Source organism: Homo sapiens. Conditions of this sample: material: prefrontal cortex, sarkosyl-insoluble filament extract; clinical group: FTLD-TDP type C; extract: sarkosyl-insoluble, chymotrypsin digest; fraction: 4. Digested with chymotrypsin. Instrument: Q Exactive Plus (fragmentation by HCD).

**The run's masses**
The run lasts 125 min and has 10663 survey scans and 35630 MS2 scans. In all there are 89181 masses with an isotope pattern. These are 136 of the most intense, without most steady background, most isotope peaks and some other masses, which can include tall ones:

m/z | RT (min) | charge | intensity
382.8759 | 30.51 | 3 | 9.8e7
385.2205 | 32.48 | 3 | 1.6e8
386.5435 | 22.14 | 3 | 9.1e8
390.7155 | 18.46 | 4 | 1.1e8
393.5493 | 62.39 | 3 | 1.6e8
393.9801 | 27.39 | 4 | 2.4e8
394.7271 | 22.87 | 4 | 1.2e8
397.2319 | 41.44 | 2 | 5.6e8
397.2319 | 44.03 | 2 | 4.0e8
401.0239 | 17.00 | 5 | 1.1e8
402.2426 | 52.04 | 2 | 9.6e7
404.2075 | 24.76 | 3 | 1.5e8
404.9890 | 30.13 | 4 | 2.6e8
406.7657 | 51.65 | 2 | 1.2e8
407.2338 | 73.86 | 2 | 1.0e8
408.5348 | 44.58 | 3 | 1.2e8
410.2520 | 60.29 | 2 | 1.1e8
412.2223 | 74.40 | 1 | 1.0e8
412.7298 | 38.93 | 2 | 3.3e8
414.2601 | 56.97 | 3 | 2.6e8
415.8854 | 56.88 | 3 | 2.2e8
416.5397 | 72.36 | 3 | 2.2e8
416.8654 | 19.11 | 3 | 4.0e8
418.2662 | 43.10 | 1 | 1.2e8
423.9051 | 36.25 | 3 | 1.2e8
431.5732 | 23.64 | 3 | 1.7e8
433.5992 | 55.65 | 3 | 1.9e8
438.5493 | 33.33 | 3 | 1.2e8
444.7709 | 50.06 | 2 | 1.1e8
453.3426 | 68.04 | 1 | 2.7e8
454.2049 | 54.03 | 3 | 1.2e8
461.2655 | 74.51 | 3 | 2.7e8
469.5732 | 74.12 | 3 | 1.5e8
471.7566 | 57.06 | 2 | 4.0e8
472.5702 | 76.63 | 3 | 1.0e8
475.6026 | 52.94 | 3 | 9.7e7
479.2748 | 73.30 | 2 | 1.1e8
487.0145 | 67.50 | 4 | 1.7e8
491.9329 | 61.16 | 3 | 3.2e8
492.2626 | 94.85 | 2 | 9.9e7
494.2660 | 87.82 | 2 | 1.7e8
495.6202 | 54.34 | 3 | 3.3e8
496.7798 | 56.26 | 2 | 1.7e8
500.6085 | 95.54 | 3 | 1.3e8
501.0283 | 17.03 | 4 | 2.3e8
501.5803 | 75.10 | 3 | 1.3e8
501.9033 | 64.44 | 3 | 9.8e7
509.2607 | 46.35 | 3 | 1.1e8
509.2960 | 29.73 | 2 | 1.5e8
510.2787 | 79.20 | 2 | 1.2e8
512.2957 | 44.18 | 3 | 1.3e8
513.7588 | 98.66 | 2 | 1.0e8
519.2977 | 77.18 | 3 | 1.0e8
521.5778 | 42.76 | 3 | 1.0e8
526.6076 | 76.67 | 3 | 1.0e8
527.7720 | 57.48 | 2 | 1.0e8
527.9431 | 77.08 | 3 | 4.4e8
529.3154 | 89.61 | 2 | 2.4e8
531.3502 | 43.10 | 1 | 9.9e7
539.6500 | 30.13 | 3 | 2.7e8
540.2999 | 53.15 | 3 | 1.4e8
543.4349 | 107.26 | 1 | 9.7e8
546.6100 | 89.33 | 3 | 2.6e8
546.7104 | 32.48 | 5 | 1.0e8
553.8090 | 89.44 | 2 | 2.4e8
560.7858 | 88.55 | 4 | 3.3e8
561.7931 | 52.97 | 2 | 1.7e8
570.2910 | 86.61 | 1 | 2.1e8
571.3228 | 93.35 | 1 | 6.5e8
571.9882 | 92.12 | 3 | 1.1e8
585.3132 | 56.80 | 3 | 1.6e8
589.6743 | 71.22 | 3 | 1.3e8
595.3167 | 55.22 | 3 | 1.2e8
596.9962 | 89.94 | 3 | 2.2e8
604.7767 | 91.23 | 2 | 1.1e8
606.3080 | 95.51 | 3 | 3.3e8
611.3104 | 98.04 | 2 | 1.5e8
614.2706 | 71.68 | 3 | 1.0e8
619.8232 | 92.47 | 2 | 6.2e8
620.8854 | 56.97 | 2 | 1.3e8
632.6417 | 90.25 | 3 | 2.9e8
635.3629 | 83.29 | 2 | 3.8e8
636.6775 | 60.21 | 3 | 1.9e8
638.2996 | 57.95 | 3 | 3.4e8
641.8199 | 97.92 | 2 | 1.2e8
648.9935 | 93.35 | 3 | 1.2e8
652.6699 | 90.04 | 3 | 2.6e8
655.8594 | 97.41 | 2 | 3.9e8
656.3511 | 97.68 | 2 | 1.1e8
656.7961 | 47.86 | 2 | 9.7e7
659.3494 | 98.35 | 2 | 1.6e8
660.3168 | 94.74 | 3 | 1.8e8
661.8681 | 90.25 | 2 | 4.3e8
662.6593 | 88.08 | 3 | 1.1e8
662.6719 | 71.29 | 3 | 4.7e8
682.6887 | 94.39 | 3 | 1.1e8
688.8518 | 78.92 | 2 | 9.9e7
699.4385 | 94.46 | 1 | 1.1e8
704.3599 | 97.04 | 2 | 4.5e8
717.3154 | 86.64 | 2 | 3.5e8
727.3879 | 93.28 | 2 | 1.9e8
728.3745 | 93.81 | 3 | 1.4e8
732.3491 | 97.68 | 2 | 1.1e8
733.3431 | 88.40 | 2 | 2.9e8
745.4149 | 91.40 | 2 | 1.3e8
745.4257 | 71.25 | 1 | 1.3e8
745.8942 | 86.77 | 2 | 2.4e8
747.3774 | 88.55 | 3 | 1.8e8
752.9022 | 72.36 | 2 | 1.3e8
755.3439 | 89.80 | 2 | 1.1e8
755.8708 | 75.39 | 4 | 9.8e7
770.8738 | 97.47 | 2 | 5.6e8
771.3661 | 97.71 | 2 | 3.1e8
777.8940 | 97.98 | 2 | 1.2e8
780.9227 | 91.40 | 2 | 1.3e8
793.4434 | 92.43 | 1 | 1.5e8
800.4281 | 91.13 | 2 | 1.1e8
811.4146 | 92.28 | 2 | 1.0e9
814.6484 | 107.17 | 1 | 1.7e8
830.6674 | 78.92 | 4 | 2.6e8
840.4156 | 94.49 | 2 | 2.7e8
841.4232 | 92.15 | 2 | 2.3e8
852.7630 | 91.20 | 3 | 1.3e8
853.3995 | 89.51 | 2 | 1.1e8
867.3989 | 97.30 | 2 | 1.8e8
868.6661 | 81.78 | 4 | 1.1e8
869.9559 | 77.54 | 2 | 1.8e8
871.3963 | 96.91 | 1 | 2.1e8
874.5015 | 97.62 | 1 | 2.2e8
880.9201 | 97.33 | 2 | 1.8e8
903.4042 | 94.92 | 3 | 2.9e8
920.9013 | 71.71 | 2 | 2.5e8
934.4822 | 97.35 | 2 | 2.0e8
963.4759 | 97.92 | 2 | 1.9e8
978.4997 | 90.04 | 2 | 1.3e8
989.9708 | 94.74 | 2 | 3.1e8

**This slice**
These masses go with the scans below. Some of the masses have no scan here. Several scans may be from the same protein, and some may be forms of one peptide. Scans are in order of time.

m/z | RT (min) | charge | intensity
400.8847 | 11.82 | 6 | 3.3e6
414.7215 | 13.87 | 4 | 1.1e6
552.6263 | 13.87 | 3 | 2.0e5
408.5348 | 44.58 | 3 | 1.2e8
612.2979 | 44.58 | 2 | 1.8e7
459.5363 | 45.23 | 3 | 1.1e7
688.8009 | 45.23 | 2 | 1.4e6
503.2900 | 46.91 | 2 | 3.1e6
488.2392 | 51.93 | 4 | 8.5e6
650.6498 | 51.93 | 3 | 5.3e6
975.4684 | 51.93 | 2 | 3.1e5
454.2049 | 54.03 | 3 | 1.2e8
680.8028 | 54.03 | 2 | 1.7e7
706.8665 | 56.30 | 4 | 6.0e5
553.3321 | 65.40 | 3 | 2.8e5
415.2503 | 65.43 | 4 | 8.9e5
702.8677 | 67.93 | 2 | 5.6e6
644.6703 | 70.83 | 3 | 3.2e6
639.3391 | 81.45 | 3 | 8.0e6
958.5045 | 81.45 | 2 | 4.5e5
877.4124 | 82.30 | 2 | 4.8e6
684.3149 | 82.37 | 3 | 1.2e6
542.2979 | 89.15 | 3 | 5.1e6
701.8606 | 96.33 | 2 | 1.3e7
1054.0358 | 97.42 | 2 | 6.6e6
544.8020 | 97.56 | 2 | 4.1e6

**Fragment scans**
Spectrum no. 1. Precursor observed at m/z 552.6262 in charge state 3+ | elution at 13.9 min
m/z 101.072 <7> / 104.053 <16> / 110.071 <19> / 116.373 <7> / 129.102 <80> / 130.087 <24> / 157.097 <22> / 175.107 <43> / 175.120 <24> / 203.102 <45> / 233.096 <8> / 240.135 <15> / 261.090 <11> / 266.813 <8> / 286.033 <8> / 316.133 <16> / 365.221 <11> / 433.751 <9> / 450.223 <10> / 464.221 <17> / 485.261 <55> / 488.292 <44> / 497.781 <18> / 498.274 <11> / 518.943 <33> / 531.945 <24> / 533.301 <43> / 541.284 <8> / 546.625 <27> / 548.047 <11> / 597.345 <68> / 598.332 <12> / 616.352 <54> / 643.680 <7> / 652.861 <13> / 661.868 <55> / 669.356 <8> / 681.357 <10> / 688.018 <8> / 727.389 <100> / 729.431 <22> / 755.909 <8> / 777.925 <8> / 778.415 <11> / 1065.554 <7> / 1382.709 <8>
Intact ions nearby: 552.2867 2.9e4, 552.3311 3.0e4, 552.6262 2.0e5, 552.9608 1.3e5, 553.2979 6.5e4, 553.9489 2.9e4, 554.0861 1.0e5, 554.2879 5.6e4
Sequence: TTMEKAGAHLQGGAKR
How sure: 99%
Source protein: Glyceraldehyde-3-phosphate dehydrogenase (GAPDH, P04406)
Fragment annotation:
175.120	y1+
488.292	y5+
616.352	y6+
729.431	y7+
365.221	y7++
433.751	y8++
497.781	y10++
533.301	y11++
597.345	y12++
661.868	y13++
727.389	y14++
485.261	y14+++
518.943	y15+++
203.102	b2+
464.221	b9++
652.861	y13-H2O++
316.133	b3-H2O+
175.107	a2+
546.625	precursor-H2O+++
233.096	internal TM
261.090	internal ME
101.072	Imm-Q
104.053	Imm-M
110.071	Imm-H

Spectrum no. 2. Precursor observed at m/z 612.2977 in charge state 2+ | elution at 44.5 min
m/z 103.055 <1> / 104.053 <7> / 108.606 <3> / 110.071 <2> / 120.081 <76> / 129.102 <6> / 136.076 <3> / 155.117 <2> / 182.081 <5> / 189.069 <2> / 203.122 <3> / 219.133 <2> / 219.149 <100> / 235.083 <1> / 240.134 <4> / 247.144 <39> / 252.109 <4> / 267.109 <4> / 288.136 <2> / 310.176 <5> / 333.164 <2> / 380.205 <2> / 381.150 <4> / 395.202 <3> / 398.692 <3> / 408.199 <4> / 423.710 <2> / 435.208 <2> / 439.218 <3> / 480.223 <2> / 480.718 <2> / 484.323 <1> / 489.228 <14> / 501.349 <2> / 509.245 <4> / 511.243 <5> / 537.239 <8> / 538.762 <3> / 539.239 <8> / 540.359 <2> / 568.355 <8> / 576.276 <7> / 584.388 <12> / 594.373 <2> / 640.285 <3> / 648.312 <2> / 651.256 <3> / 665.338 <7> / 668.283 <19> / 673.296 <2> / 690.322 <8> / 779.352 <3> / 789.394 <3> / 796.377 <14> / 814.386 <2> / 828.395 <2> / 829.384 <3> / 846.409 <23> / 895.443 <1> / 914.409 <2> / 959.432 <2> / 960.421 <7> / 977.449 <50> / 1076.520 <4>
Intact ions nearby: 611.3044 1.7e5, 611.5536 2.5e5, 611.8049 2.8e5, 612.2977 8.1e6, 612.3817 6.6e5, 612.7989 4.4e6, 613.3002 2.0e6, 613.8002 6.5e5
Sequence: FVMGVNHEKY
How sure: 99%
Source protein: Glyceraldehyde-3-phosphate dehydrogenase (GAPDH, P04406)
Fragment annotation:
182.081	y1+
310.176	y2+
439.218	y3+
576.276	y4+
690.322	y5+
789.394	y6+
395.202	y6++
846.409	y7+
423.710	y7++
977.449	y8+
489.228	y8++
1076.520	y9+
538.762	y9++
247.144	b2+
435.208	b4+
648.312	b6+
914.409	b8+
673.296	y5-NH3+
828.395	y7-H2O+
829.384	y7-NH3+
959.432	y8-H2O+
960.421	y8-NH3+
480.223	y8-H2O++
480.718	y8-NH3++
219.149	a2+
189.069	internal MG
252.109	internal NH
267.109	internal HE
288.136	internal VMG
381.150	internal NHE
408.199	internal GVNH
509.245	internal NHEK
104.053	Imm-M
110.071	Imm-H
120.081	Imm-F
136.076	Imm-Y

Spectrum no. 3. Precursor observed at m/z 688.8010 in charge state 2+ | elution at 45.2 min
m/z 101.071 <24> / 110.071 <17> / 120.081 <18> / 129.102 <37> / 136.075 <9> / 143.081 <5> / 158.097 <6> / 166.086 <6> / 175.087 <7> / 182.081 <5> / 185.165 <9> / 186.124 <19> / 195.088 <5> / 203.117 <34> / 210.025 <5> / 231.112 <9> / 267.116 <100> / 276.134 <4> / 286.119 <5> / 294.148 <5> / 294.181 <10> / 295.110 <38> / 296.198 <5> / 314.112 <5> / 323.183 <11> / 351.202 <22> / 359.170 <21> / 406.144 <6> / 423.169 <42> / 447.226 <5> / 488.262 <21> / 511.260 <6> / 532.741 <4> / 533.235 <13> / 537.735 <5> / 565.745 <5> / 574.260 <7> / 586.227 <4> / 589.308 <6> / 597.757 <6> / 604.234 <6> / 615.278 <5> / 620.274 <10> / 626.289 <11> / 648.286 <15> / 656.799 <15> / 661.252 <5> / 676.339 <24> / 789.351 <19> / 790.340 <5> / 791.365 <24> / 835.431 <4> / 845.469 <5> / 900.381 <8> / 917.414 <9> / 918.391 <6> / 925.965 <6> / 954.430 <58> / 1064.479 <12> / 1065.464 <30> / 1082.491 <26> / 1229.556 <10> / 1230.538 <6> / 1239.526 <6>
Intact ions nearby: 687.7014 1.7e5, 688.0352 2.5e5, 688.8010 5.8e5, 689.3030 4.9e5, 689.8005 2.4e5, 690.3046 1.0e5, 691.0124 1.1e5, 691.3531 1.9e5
Sequence: M[Oxidation]FQYDSTHGKF
How sure: 99%
Source protein: Glyceraldehyde-3-phosphate dehydrogenase (GAPDH, P04406)
Fragment annotation:
166.086	y1+
294.181	y2+
351.202	y3+
488.262	y4+
589.308	y5+
676.339	y6+
791.365	y7+
954.430	y8+
1082.491	y9+
1229.556	y10+
615.278	y10++
295.110	b2+
423.169	b3+
586.227	b4+
1064.479	y9-H2O+
1065.464	y9-NH3+
532.741	y9-H2O++
533.235	y9-NH3++
231.112	b2-CH4SO+
359.170	b3-CH4SO+
406.144	b3-NH3+
267.116	a2+
656.799	precursor-CH4SO++
186.124	internal GK
195.088	internal HG
276.134	internal FQ
323.183	internal HGK
101.071	Imm-Q
110.071	Imm-H
120.081	Imm-F
136.075	Imm-Y

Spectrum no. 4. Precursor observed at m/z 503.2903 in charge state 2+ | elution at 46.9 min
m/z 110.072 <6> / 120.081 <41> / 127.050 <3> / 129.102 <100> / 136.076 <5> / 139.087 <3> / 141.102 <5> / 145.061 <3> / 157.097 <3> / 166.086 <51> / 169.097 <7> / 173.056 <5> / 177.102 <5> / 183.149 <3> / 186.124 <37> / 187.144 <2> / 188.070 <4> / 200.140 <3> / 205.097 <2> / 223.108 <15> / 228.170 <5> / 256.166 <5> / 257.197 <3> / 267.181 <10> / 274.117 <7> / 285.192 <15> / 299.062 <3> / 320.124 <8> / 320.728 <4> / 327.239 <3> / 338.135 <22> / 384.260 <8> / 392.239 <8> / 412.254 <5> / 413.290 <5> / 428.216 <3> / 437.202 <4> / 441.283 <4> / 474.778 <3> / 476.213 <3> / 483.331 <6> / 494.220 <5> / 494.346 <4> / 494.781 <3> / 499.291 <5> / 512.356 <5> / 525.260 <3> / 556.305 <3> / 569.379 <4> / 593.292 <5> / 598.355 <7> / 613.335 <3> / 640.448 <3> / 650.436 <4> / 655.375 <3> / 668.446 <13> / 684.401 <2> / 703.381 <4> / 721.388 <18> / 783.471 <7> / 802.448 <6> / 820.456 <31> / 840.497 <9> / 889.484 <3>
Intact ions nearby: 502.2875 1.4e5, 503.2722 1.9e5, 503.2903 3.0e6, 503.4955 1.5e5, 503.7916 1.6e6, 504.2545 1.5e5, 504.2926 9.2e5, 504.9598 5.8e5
Sequence: GKVKVGVN[Deamidated]GF
How sure: 99%
Source protein: Glyceraldehyde-3-phosphate dehydrogenase (GAPDH, P04406)
Fragment annotation:
166.086	y1+
223.108	y2+
338.135	y3+
437.202	y4+
494.220	y5+
593.292	y6+
721.388	y7+
820.456	y8+
474.778	y9++
186.124	b2+
285.192	b3+
413.290	b4+
512.356	b5+
569.379	b6+
668.446	b7+
783.471	b8+
392.239	b8++
840.497	b9+
205.097	y2-H2O+
320.124	y3-H2O+
169.097	b2-NH3+
267.181	b3-H2O+
494.346	b5-H2O+
650.436	b7-H2O+
257.197	a3+
640.448	a7+
494.781	precursor-NH3++
129.102	internal VG-CO
145.061	internal N[Deamidated]G-CO
157.097	internal VG
173.056	internal N[Deamidated]G
228.170	internal KV
256.166	internal VGV
327.239	internal VKV
384.260	internal VKVG
120.081	Imm-F

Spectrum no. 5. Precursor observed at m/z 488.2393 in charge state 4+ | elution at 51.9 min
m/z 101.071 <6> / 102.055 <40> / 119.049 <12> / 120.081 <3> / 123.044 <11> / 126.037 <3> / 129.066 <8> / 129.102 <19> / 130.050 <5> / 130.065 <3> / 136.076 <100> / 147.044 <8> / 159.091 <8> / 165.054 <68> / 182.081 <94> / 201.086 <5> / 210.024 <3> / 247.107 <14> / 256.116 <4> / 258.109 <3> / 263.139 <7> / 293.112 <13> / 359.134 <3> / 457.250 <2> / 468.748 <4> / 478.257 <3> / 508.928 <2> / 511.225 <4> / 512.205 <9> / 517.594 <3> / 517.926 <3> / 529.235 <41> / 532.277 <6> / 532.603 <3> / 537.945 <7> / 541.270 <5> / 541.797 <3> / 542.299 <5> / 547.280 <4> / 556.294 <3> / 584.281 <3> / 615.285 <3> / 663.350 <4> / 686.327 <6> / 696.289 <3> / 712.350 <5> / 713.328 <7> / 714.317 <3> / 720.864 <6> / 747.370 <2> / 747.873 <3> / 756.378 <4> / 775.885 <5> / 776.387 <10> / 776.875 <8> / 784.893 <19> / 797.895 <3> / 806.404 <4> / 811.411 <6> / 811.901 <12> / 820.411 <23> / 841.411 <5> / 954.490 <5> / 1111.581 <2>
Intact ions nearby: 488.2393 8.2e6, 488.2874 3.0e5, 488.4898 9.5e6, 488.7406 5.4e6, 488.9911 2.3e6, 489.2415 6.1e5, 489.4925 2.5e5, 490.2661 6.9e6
Sequence: QERDPSKIKWGDAGAEY
How sure: 99%
Source protein: Glyceraldehyde-3-phosphate dehydrogenase (GAPDH, P04406)
Fragment annotation:
182.081	y1+
258.109	b2+
529.235	b4+
713.328	b6+
841.411	b7+
954.490	b8+
541.797	b9++
663.350	b11++
720.864	b12++
756.378	b13++
784.893	b14++
820.411	b15++
547.280	b15+++
293.112	y2-H2O+
511.225	b4-H2O+
512.205	b4-NH3+
256.116	b4-H2O++
696.289	b6-NH3+
468.748	b8-H2O++
712.350	b12-NH3++
747.370	b13-H2O++
747.873	b13-NH3++
775.885	b14-H2O++
776.387	b14-NH3++
811.411	b15-H2O++
811.901	b15-NH3++
101.071	a1+
129.066	internal AG
201.086	internal AE
359.134	internal WGD
102.055	Imm-E
136.076	Imm-Y
159.091	Imm-W

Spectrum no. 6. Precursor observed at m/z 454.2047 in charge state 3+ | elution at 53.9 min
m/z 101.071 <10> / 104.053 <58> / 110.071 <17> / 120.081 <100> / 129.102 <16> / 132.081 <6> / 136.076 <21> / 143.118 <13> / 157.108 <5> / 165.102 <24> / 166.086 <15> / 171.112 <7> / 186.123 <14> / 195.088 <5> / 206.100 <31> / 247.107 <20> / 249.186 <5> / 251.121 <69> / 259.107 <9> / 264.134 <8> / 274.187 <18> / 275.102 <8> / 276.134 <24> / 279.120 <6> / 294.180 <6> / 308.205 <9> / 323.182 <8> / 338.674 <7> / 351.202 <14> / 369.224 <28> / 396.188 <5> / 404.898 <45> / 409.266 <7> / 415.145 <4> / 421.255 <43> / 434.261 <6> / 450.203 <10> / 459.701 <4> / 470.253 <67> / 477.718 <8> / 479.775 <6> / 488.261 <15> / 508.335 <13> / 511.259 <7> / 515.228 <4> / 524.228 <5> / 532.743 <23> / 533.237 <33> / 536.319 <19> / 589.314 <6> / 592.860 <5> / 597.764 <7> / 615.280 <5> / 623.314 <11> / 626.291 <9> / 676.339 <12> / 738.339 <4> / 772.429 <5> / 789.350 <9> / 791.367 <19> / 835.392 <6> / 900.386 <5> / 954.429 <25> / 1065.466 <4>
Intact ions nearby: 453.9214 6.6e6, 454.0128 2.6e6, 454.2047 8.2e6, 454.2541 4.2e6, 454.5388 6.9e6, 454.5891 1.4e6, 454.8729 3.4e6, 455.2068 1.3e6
Relative to scan 3, this peptide measures about 16.00 Da lighter. The peaks in common include scan 3's y2+, y3+, y4+, y5+, y6+, y7+, y8+ and y10++.
Sequence: MFQYDSTHGKF
How sure: 99%
Source protein: Glyceraldehyde-3-phosphate dehydrogenase (GAPDH, P04406)
Fragment annotation:
166.086	y1+
294.180	y2+
351.202	y3+
488.261	y4+
589.314	y5+
676.339	y6+
338.674	y6++
791.367	y7+
396.188	y7++
954.429	y8+
477.718	y8++
615.280	y10++
470.253	y4-H2O+
1065.466	y9-NH3+
532.743	y9-H2O++
533.237	y9-NH3++
251.121	a2+
186.123	internal GK
195.088	internal HG
276.134	internal FQ
323.182	internal HGK
101.071	Imm-Q
104.053	Imm-M
110.071	Imm-H
120.081	Imm-F
136.076	Imm-Y

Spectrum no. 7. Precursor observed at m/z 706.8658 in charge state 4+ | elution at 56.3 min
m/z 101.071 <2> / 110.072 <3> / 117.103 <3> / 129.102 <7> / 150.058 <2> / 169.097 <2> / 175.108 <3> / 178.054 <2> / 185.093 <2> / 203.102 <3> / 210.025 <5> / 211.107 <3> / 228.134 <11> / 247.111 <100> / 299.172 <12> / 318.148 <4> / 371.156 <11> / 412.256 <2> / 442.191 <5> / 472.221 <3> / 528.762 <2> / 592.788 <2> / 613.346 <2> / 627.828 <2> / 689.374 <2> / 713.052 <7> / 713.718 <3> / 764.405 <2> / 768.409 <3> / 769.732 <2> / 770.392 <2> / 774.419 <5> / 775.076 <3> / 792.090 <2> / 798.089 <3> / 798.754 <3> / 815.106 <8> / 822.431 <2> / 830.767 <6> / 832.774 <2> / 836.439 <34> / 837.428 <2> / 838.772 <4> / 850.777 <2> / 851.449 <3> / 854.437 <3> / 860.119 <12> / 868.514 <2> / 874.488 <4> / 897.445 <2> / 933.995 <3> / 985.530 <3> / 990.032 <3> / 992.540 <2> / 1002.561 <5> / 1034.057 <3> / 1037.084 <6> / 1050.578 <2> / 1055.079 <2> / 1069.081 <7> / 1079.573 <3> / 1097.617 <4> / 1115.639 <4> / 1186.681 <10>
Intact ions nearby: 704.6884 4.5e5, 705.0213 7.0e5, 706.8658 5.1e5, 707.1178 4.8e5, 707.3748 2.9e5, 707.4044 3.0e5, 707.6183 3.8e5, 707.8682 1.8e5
Sequence: TTM[Oxidation]EKAGAHLQGGAKRVIISAPSADAPM
How sure: 90%
Source protein: Glyceraldehyde-3-phosphate dehydrogenase (GAPDH, P04406)
Fragment annotation:
150.058	y1+
247.111	y2+
318.148	y3+
203.102	b2+
472.221	b9++
528.762	b10++
592.788	b11++
990.032	b19++
689.374	b20+++
1069.081	b21++
713.052	b21+++
774.419	b23+++
798.089	b24+++
836.439	b25+++
860.119	b26+++
185.093	b2-H2O+
175.108	a2+
169.097	internal AP
299.172	internal LQG
371.156	internal PSAD
442.191	internal PSADA
101.071	Imm-Q
110.072	Imm-H

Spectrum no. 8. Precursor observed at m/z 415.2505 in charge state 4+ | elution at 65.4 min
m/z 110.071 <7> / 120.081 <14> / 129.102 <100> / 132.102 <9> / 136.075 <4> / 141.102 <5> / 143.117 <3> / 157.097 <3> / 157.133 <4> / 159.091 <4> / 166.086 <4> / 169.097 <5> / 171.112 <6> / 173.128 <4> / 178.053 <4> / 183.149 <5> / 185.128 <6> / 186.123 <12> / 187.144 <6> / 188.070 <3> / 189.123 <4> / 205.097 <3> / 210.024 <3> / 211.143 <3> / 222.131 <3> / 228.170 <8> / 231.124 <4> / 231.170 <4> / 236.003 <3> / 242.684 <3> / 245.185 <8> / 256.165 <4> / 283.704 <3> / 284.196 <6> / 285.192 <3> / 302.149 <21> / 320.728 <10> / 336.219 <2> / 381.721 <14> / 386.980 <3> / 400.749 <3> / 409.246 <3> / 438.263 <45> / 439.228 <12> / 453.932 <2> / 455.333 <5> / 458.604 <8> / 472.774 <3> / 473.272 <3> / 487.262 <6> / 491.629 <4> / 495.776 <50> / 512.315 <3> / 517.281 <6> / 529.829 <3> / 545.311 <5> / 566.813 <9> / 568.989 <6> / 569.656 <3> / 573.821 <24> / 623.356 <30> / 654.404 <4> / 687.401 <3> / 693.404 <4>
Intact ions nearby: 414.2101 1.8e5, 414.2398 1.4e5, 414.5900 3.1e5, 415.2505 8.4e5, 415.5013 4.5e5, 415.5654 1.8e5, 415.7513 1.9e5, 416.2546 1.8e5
Sequence: GKVKVGVN[Deamidated]GFGRIGRL
How sure: 99%
Source protein: Glyceraldehyde-3-phosphate dehydrogenase (GAPDH, P04406)
Fragment annotation:
132.102	y1+
336.219	y6++
438.263	y8++
495.776	y9++
545.311	y10++
573.821	y11++
623.356	y12++
687.401	y13++
458.604	y13+++
491.629	y14+++
186.123	b2+
285.192	b3+
654.404	y6-NH3+
487.262	y9-NH3++
169.097	b2-NH3+
256.165	internal VGV
455.333	internal KVKV
120.081	Imm-F

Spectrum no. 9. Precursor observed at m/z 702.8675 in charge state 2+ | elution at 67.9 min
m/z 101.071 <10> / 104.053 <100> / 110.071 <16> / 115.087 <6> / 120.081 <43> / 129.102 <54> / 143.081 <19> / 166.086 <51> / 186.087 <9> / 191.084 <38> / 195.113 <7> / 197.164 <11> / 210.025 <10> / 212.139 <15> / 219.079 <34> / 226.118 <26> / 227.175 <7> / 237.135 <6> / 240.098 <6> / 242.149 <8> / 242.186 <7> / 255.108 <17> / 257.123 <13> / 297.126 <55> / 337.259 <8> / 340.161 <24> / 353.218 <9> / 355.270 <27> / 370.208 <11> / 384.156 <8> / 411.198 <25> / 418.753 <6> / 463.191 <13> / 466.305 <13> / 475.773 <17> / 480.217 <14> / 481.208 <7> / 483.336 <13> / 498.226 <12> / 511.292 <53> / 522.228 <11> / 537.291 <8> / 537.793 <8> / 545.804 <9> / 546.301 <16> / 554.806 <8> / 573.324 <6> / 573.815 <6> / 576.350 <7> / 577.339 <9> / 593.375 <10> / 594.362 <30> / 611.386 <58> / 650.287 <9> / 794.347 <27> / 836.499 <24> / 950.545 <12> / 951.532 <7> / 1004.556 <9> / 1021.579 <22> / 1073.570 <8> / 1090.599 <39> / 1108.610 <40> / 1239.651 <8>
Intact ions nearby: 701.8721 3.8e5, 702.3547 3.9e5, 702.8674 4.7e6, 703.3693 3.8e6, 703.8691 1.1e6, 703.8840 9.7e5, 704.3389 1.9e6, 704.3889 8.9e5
Sequence: KLIQQPQNASMF
How sure: 99%
Source protein: 4-aminobutyrate aminotransferase, mitochondrial (ABAT, P80404)
Fragment annotation:
166.086	y1+
297.126	y2+
384.156	y3+
794.347	y7+
242.186	b2+
355.270	b3+
611.386	b5+
836.499	b7+
418.753	b7++
950.545	b8+
475.773	b8++
1021.579	b9+
511.292	b9++
1108.610	b10+
554.806	b10++
1239.651	b11+
337.259	b3-H2O+
466.305	b4-NH3+
593.375	b5-H2O+
594.362	b5-NH3+
1004.556	b9-NH3+
1090.599	b10-H2O+
545.804	b10-H2O++
546.301	b10-NH3++
186.087	internal NA
191.084	internal SM-CO
219.079	internal SM
226.118	internal QP
227.175	internal LI
242.149	internal IQ
257.123	internal QQ
340.161	internal PQN
370.208	internal IQQ
411.198	internal PQNA
101.071	Imm-Q
104.053	Imm-M
120.081	Imm-F

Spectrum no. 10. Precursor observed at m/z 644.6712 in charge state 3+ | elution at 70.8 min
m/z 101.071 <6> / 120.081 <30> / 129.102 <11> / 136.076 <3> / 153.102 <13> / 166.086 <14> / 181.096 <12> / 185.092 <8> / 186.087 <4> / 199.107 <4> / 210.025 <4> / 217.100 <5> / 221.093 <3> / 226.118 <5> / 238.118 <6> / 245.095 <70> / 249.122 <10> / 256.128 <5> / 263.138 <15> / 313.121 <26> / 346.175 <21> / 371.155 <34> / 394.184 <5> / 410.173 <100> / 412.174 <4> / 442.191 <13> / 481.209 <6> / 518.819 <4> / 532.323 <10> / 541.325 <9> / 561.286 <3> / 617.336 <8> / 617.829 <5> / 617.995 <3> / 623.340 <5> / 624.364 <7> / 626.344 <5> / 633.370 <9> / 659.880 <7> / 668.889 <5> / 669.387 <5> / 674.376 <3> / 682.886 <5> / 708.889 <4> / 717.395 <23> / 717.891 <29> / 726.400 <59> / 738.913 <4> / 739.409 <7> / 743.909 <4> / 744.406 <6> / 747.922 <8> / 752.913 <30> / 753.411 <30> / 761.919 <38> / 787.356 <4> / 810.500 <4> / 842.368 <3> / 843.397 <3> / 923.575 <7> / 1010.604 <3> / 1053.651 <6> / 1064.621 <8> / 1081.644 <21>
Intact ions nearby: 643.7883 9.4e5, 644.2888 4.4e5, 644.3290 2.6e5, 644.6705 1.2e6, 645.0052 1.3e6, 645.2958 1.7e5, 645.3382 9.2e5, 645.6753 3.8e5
Sequence: QGGAKRVIISAPSADAPM[Oxidation]F
How sure: 99%
Source protein: Glyceraldehyde-3-phosphate dehydrogenase (GAPDH, P04406)
Fragment annotation:
166.086	y1+
313.121	y2+
410.173	y3+
481.209	y4+
186.087	b2+
810.500	b8+
923.575	b9+
1010.604	b10+
1081.644	b11+
541.325	b11++
633.370	b13++
668.889	b14++
726.400	b15++
761.919	b16++
249.122	y2-CH4SO+
346.175	y3-CH4SO+
787.356	y8-CH4SO+
1064.621	b11-NH3+
532.323	b11-H2O++
624.364	b13-H2O++
659.880	b14-H2O++
717.395	b15-H2O++
717.891	b15-NH3++
752.913	b16-H2O++
753.411	b16-NH3++
101.071	a1+
1053.651	a11+
623.340	precursor-CH4SO+++
185.092	internal PS
217.100	internal PM[Oxidation]-CO
238.118	internal SAP-H2O
245.095	internal PM[Oxidation]
256.128	internal SAP
371.155	internal PSAD
442.191	internal PSADA
120.081	Imm-F
669.387	b14++ 13C

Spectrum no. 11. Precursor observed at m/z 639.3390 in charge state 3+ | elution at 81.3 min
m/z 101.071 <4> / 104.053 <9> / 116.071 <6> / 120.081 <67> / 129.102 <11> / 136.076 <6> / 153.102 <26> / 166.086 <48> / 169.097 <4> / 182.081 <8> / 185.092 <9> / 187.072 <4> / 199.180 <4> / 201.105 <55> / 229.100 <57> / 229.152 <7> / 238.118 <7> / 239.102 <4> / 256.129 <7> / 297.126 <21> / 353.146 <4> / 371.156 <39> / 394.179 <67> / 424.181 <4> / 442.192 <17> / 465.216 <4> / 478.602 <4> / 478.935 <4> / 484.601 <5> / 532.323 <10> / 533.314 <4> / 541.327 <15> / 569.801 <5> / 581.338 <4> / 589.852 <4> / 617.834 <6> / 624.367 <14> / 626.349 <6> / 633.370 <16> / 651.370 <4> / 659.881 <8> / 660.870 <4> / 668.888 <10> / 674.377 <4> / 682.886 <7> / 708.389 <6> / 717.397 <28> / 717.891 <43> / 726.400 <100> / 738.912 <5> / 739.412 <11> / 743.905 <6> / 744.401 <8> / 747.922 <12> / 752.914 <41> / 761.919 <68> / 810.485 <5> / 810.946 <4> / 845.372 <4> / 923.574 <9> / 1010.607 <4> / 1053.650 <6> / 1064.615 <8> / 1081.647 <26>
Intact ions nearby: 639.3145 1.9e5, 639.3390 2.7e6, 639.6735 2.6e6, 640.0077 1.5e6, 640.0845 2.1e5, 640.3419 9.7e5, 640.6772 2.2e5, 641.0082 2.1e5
Compared with scan 10, the neutral mass is about 16.00 Da lighter. Shared peaks include that scan's b10+, b11+, b11++, b13++, b14++, b15++, b16++ and y1+. Shifted by that mass: that scan's y2+ to 297.126, y3+ to 394.179, y4+ to 465.216.
Sequence: QGGAKRVIISAPSADAPMF
How sure: 99%
Source protein: Glyceraldehyde-3-phosphate dehydrogenase (GAPDH, P04406)
Fragment annotation:
166.086	y1+
297.126	y2+
394.179	y3+
465.216	y4+
923.574	b9+
1010.607	b10+
1081.647	b11+
541.327	b11++
589.852	b12++
633.370	b13++
668.888	b14++
726.400	b15++
761.919	b16++
1064.615	b11-NH3+
532.323	b11-H2O++
581.338	b12-NH3++
624.367	b13-H2O++
659.881	b14-H2O++
717.397	b15-H2O++
717.891	b15-NH3++
752.914	b16-H2O++
101.071	a1+
1053.650	a11+
169.097	internal AP
185.092	internal PS
187.072	internal AD
201.105	internal PM-CO
229.100	internal PM
238.118	internal SAP-H2O
256.129	internal SAP
371.156	internal PSAD
442.192	internal PSADA
104.053	Imm-M
120.081	Imm-F

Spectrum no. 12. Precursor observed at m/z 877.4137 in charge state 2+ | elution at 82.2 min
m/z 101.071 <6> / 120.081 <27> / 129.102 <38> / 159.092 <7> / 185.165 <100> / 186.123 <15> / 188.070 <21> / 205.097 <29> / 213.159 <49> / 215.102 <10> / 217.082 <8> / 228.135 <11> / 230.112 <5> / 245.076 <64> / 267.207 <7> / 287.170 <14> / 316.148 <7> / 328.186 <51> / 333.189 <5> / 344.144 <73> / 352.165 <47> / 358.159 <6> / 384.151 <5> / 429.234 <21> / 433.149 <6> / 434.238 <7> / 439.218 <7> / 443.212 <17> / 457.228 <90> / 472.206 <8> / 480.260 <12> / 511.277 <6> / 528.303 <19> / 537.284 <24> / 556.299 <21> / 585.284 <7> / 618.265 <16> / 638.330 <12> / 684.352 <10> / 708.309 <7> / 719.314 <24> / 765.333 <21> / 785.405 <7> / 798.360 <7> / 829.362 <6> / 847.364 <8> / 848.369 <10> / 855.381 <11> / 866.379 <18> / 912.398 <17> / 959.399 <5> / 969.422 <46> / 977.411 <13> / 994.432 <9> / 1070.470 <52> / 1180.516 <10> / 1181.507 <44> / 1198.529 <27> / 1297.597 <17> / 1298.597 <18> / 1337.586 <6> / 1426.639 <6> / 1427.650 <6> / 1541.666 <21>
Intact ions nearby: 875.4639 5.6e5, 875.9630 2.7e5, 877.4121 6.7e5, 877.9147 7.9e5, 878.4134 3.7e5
Sequence: LVDEVQTGGGC[Carbamidomethyl]TGKFW
How sure: 99%
Source protein: 4-aminobutyrate aminotransferase, mitochondrial (ABAT, P80404)
Fragment annotation:
205.097	y1+
352.165	y2+
480.260	y3+
537.284	y4+
638.330	y5+
798.360	y6+
855.381	y7+
912.398	y8+
969.422	y9+
1070.470	y10+
1198.529	y11+
1297.597	y12+
1426.639	y13+
1541.666	y14+
213.159	b2+
328.186	b3+
457.228	b4+
556.299	b5+
684.352	b6+
785.405	b7+
1180.516	y11-H2O+
1181.507	y11-NH3+
439.218	b4-H2O+
185.165	a2+
429.234	a4+
528.303	a5+
186.123	internal GK
215.102	internal VD
217.082	internal DE-CO
228.135	internal VQ
230.112	internal QT
245.076	internal DE
287.170	internal TGK
333.189	internal GKF
344.144	internal VDE
434.238	internal TGKF
443.212	internal VDEV
472.206	internal DEVQ
101.071	Imm-Q
120.081	Imm-F
159.092	Imm-W
1298.597	y12+ 13C
1427.650	y13+ 13C

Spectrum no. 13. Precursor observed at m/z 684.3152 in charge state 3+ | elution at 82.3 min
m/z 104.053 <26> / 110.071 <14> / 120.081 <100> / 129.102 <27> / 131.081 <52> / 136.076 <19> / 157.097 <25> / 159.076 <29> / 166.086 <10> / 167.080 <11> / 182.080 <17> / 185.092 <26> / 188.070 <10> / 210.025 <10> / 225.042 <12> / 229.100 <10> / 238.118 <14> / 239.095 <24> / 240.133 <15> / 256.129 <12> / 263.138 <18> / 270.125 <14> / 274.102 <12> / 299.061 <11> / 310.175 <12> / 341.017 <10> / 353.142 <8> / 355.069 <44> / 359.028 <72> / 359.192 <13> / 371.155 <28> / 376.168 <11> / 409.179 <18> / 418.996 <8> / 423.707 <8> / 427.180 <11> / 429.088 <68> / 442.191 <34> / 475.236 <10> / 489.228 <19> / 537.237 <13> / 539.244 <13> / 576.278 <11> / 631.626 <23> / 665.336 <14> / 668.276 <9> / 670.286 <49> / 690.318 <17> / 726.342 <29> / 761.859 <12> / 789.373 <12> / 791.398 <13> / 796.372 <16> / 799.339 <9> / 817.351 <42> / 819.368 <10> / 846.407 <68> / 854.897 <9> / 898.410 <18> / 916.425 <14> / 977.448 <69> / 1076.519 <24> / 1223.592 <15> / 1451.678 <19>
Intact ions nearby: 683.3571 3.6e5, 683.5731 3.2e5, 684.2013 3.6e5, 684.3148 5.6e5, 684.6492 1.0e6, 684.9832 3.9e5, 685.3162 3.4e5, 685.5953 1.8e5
Against scan 2, this peptide measures about 827.34 Da heavier. The peaks in common include that scan's y2+, y4+, y5+, y7+, y7++, y8+, y8++ and y9+.
Sequence: SAPSADAPMFVMGVNHEKY
How sure: 99%
Source protein: Glyceraldehyde-3-phosphate dehydrogenase (GAPDH, P04406)
Fragment annotation:
182.080	y1+
310.175	y2+
576.278	y4+
690.318	y5+
846.407	y7+
423.707	y7++
977.448	y8+
489.228	y8++
1076.519	y9+
1223.592	y10+
1451.678	y12+
726.342	y12++
761.859	y13++
819.368	y14++
854.897	y15++
898.410	y16++
631.626	y17+++
159.076	b2+
256.129	b3+
238.118	b3-H2O+
131.081	a2+
129.102	internal GV-CO
157.097	internal GV
167.080	internal PS-H2O
185.092	internal PS
229.100	internal PM
274.102	internal SAD
371.155	internal PSAD
376.168	internal PMF
442.191	internal PSADA
475.236	internal PMFV
539.244	internal PSADAP
104.053	Imm-M
110.071	Imm-H
120.081	Imm-F
136.076	Imm-Y

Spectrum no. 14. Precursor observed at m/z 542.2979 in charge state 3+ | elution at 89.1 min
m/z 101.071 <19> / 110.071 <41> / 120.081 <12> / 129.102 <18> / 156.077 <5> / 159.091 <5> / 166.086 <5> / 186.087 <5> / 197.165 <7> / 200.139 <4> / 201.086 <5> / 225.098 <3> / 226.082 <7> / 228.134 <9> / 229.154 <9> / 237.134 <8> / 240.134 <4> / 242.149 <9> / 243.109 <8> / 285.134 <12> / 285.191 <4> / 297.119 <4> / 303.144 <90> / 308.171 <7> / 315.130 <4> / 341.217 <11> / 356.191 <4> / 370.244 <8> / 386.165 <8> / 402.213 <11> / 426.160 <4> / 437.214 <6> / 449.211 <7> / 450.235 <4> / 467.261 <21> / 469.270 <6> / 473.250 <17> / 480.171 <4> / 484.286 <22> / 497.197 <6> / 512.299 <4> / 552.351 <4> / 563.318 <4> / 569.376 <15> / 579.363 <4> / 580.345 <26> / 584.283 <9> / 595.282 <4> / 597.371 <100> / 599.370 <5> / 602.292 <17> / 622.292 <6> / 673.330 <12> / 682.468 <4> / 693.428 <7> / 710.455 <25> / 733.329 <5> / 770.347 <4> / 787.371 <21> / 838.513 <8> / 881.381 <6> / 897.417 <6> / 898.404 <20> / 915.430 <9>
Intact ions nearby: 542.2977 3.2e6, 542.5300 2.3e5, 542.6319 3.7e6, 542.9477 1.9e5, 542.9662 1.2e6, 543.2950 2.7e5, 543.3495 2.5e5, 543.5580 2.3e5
Sequence: KQLNIIQNAEAVHF
How sure: 99%
Source protein: 4-aminobutyrate aminotransferase, mitochondrial (ABAT, P80404)
Fragment annotation:
166.086	y1+
303.144	y2+
402.213	y3+
473.250	y4+
602.292	y5+
673.330	y6+
787.371	y7+
915.430	y8+
370.244	b3+
484.286	b4+
597.371	b5+
710.455	b6+
838.513	b7+
512.299	b9++
285.134	y2-H2O+
584.283	y5-H2O+
770.347	y7-NH3+
897.417	y8-H2O+
898.404	y8-NH3+
449.211	y8-H2O++
240.134	b2-NH3+
120.081	b2-H2O++
467.261	b4-NH3+
579.363	b5-H2O+
580.345	b5-NH3+
693.428	b6-NH3+
569.376	a5+
186.087	internal NA
200.139	internal LN-CO
201.086	internal AE
228.134	internal LN
237.134	internal VH
242.149	internal QL
243.109	internal QN
297.119	internal NAE-H2O
308.171	internal AVH
315.130	internal NAE
341.217	internal LNI
356.191	internal QLN
386.165	internal NAEA
437.214	internal EAVH
101.071	Imm-Q
110.071	Imm-H

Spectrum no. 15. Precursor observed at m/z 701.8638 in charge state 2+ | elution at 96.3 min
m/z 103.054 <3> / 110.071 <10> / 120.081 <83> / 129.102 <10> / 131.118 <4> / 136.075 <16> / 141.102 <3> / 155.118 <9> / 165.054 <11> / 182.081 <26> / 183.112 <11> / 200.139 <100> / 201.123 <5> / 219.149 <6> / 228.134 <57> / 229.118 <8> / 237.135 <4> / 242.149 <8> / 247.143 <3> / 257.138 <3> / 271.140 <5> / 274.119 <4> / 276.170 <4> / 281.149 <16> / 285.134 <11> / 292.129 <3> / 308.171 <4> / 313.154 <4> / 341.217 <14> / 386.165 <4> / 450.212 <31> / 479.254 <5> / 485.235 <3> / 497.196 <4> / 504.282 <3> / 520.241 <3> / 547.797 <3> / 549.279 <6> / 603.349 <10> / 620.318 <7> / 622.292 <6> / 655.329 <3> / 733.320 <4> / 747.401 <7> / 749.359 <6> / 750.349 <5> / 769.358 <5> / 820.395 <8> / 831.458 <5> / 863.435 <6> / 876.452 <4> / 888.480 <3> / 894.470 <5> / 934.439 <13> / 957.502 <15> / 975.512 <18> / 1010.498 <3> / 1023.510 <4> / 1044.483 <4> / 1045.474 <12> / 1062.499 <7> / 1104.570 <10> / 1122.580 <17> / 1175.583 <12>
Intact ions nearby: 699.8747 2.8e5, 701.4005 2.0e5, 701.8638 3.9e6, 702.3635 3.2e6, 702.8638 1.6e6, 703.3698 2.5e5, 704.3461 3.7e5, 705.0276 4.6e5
Sequence: NIIQNAEAVHFF
How sure: 90%
Source protein: 4-aminobutyrate aminotransferase, mitochondrial (ABAT, P80404)
Fragment annotation:
313.154	y2+
450.212	y3+
549.279	y4+
620.318	y5+
749.359	y6+
820.395	y7+
934.439	y8+
1062.499	y9+
1175.583	y10+
228.134	b2+
341.217	b3+
1044.483	y9-H2O+
1045.474	y9-NH3+
200.139	a2+
237.135	internal VH
242.149	internal IQ
257.138	internal HF-CO
285.134	internal HF
308.171	internal AVH
386.165	internal NAEA
110.071	Imm-H
120.081	Imm-F
Probably mixed in: LDFKVVEGSFVY, charge 2, m/z 701.87; its peaks: y1+ 182.081, b2+ 229.118, y2+ 281.149, b4+ 504.282, b5+ 603.349, b7+ 831.458, b8+ 888.480, b9+ 975.512, b10+ 1122.580

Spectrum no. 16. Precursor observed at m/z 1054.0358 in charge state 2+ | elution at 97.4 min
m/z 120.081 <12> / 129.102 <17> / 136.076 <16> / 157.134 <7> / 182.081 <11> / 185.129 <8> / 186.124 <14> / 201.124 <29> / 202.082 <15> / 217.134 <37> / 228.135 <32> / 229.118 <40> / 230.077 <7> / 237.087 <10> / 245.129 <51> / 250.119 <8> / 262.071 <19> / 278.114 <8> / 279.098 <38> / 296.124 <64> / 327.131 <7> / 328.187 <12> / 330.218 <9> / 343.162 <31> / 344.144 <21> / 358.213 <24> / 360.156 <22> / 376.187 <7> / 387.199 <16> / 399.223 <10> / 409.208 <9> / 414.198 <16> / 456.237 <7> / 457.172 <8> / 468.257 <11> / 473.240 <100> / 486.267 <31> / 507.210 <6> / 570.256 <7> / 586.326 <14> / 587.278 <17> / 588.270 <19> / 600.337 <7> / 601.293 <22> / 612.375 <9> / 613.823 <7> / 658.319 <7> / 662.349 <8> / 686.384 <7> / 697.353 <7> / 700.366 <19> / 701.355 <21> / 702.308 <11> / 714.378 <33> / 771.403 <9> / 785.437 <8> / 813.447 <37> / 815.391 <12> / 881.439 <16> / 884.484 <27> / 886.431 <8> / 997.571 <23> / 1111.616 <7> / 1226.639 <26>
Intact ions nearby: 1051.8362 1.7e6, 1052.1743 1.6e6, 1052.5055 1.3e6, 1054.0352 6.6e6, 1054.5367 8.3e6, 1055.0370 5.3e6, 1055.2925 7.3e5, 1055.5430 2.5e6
Sequence: NSGKVDIVAINDPFIDLNY
How sure: 99%
Source protein: Glyceraldehyde-3-phosphate dehydrogenase (GAPDH, P04406)
Fragment annotation:
182.081	y1+
296.124	y2+
409.208	y3+
881.439	y7+
202.082	b2+
387.199	b4+
486.267	b5+
601.293	b6+
714.378	b7+
813.447	b8+
884.484	b9+
997.571	b10+
1111.616	b11+
1226.639	b12+
613.823	b12++
662.349	b13++
278.114	y2-H2O+
279.098	y2-NH3+
507.210	y4-NH3+
468.257	b5-H2O+
697.353	b7-NH3+
686.384	a7+
327.131	internal NDP
328.187	internal VDI
343.162	internal IND
358.213	internal PFI
360.156	internal DPF
376.187	internal FID
399.223	internal DIVA
414.198	internal AIND
473.240	internal DPFI
586.326	internal PFIDL
700.366	internal PFIDLN
120.081	Imm-F
136.076	Imm-Y

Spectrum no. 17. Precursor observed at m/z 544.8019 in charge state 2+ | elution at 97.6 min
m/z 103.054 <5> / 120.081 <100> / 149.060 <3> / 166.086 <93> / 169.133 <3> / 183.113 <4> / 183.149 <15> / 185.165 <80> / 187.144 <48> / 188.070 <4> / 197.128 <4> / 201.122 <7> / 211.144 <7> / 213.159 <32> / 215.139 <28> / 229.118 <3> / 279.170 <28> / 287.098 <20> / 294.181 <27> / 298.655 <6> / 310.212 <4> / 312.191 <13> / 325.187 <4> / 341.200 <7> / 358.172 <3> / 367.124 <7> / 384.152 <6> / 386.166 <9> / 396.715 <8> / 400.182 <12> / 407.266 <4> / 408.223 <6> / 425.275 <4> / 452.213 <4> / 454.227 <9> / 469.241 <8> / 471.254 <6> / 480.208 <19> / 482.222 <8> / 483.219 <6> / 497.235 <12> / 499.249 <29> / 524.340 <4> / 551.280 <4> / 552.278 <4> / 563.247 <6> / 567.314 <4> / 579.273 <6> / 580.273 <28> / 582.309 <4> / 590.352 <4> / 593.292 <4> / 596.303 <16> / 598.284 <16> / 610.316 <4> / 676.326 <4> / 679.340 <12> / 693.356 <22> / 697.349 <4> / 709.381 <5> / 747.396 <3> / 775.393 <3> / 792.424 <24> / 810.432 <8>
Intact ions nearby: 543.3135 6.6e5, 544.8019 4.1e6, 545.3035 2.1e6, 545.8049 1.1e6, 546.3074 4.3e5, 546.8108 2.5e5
Sequence: VIN[Deamidated]GNPITIF
How sure: 95%
Source protein: Glyceraldehyde-3-phosphate dehydrogenase (GAPDH, P04406)
Fragment annotation:
166.086	y1+
279.170	y2+
590.352	y5+
213.159	b2+
499.249	b5+
596.303	b6+
709.381	b7+
810.432	b8+
482.222	b5-NH3+
579.273	b6-NH3+
792.424	b8-H2O+
185.165	a2+
471.254	a5+
183.149	internal PI-CO
187.144	internal IT-CO
197.128	internal IT-H2O
201.122	internal IN[Deamidated]-CO
211.144	internal PI
215.139	internal IT
229.118	internal IN[Deamidated]
287.098	internal N[Deamidated]GN
294.181	internal PIT-H2O
312.191	internal PIT
325.187	internal NPI
384.152	internal N[Deamidated]GNP
400.182	internal IN[Deamidated]GN
425.275	internal PITI
120.081	Imm-F

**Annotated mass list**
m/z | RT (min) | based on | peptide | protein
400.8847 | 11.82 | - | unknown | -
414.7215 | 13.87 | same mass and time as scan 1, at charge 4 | TTMEKAGAHLQGGAKR | GAPDH
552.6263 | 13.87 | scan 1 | TTMEKAGAHLQGGAKR | GAPDH
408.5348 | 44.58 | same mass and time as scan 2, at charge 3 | FVMGVNHEKY | GAPDH
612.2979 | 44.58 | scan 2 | FVMGVNHEKY | GAPDH
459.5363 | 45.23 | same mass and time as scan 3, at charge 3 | M[Oxidation]FQYDSTHGKF | GAPDH
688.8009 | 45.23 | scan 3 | M[Oxidation]FQYDSTHGKF | GAPDH
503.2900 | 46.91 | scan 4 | GKVKVGVN[Deamidated]GF | GAPDH
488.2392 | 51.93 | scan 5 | QERDPSKIKWGDAGAEY | GAPDH
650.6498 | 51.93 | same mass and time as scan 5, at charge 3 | QERDPSKIKWGDAGAEY | GAPDH
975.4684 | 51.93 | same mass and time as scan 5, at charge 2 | QERDPSKIKWGDAGAEY | GAPDH
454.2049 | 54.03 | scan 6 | MFQYDSTHGKF | GAPDH
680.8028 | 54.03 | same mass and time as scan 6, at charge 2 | MFQYDSTHGKF | GAPDH
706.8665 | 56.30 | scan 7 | TTM[Oxidation]EKAGAHLQGGAKRVIISAPSADAPM | GAPDH
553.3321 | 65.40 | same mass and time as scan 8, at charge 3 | GKVKVGVN[Deamidated]GFGRIGRL | GAPDH
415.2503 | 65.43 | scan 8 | GKVKVGVN[Deamidated]GFGRIGRL | GAPDH
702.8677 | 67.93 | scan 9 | KLIQQPQNASMF | ABAT
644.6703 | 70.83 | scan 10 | QGGAKRVIISAPSADAPM[Oxidation]F | GAPDH
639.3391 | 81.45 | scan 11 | QGGAKRVIISAPSADAPMF | GAPDH
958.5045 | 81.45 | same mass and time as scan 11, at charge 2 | QGGAKRVIISAPSADAPMF | GAPDH
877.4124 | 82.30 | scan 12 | LVDEVQTGGGC[Carbamidomethyl]TGKFW | ABAT
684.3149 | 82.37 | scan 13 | SAPSADAPMFVMGVNHEKY | GAPDH
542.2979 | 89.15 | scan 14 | KQLNIIQNAEAVHF | ABAT
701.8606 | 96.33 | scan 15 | NIIQNAEAVHFF | ABAT
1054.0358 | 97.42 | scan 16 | NSGKVDIVAINDPFIDLNY | GAPDH
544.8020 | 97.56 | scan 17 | VIN[Deamidated]GNPITIF | GAPDH

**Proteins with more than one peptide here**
- Scans 1, 2, 3, 4, 5, 6, 7, 8, 10, 11, 13, 16 and 17: 11 peptides of Glyceraldehyde-3-phosphate dehydrogenase (GAPDH, P04406). These scans cover residues 2-17, 24-42, 46-56, 68-94 and 103-140 of its 335 residues.
- Scans 9, 12, 14 and 15: 4 peptides of 4-aminobutyrate aminotransferase, mitochondrial (ABAT, P80404). These scans cover residues 60-74, 114-125 and 324-339 of its 500 residues.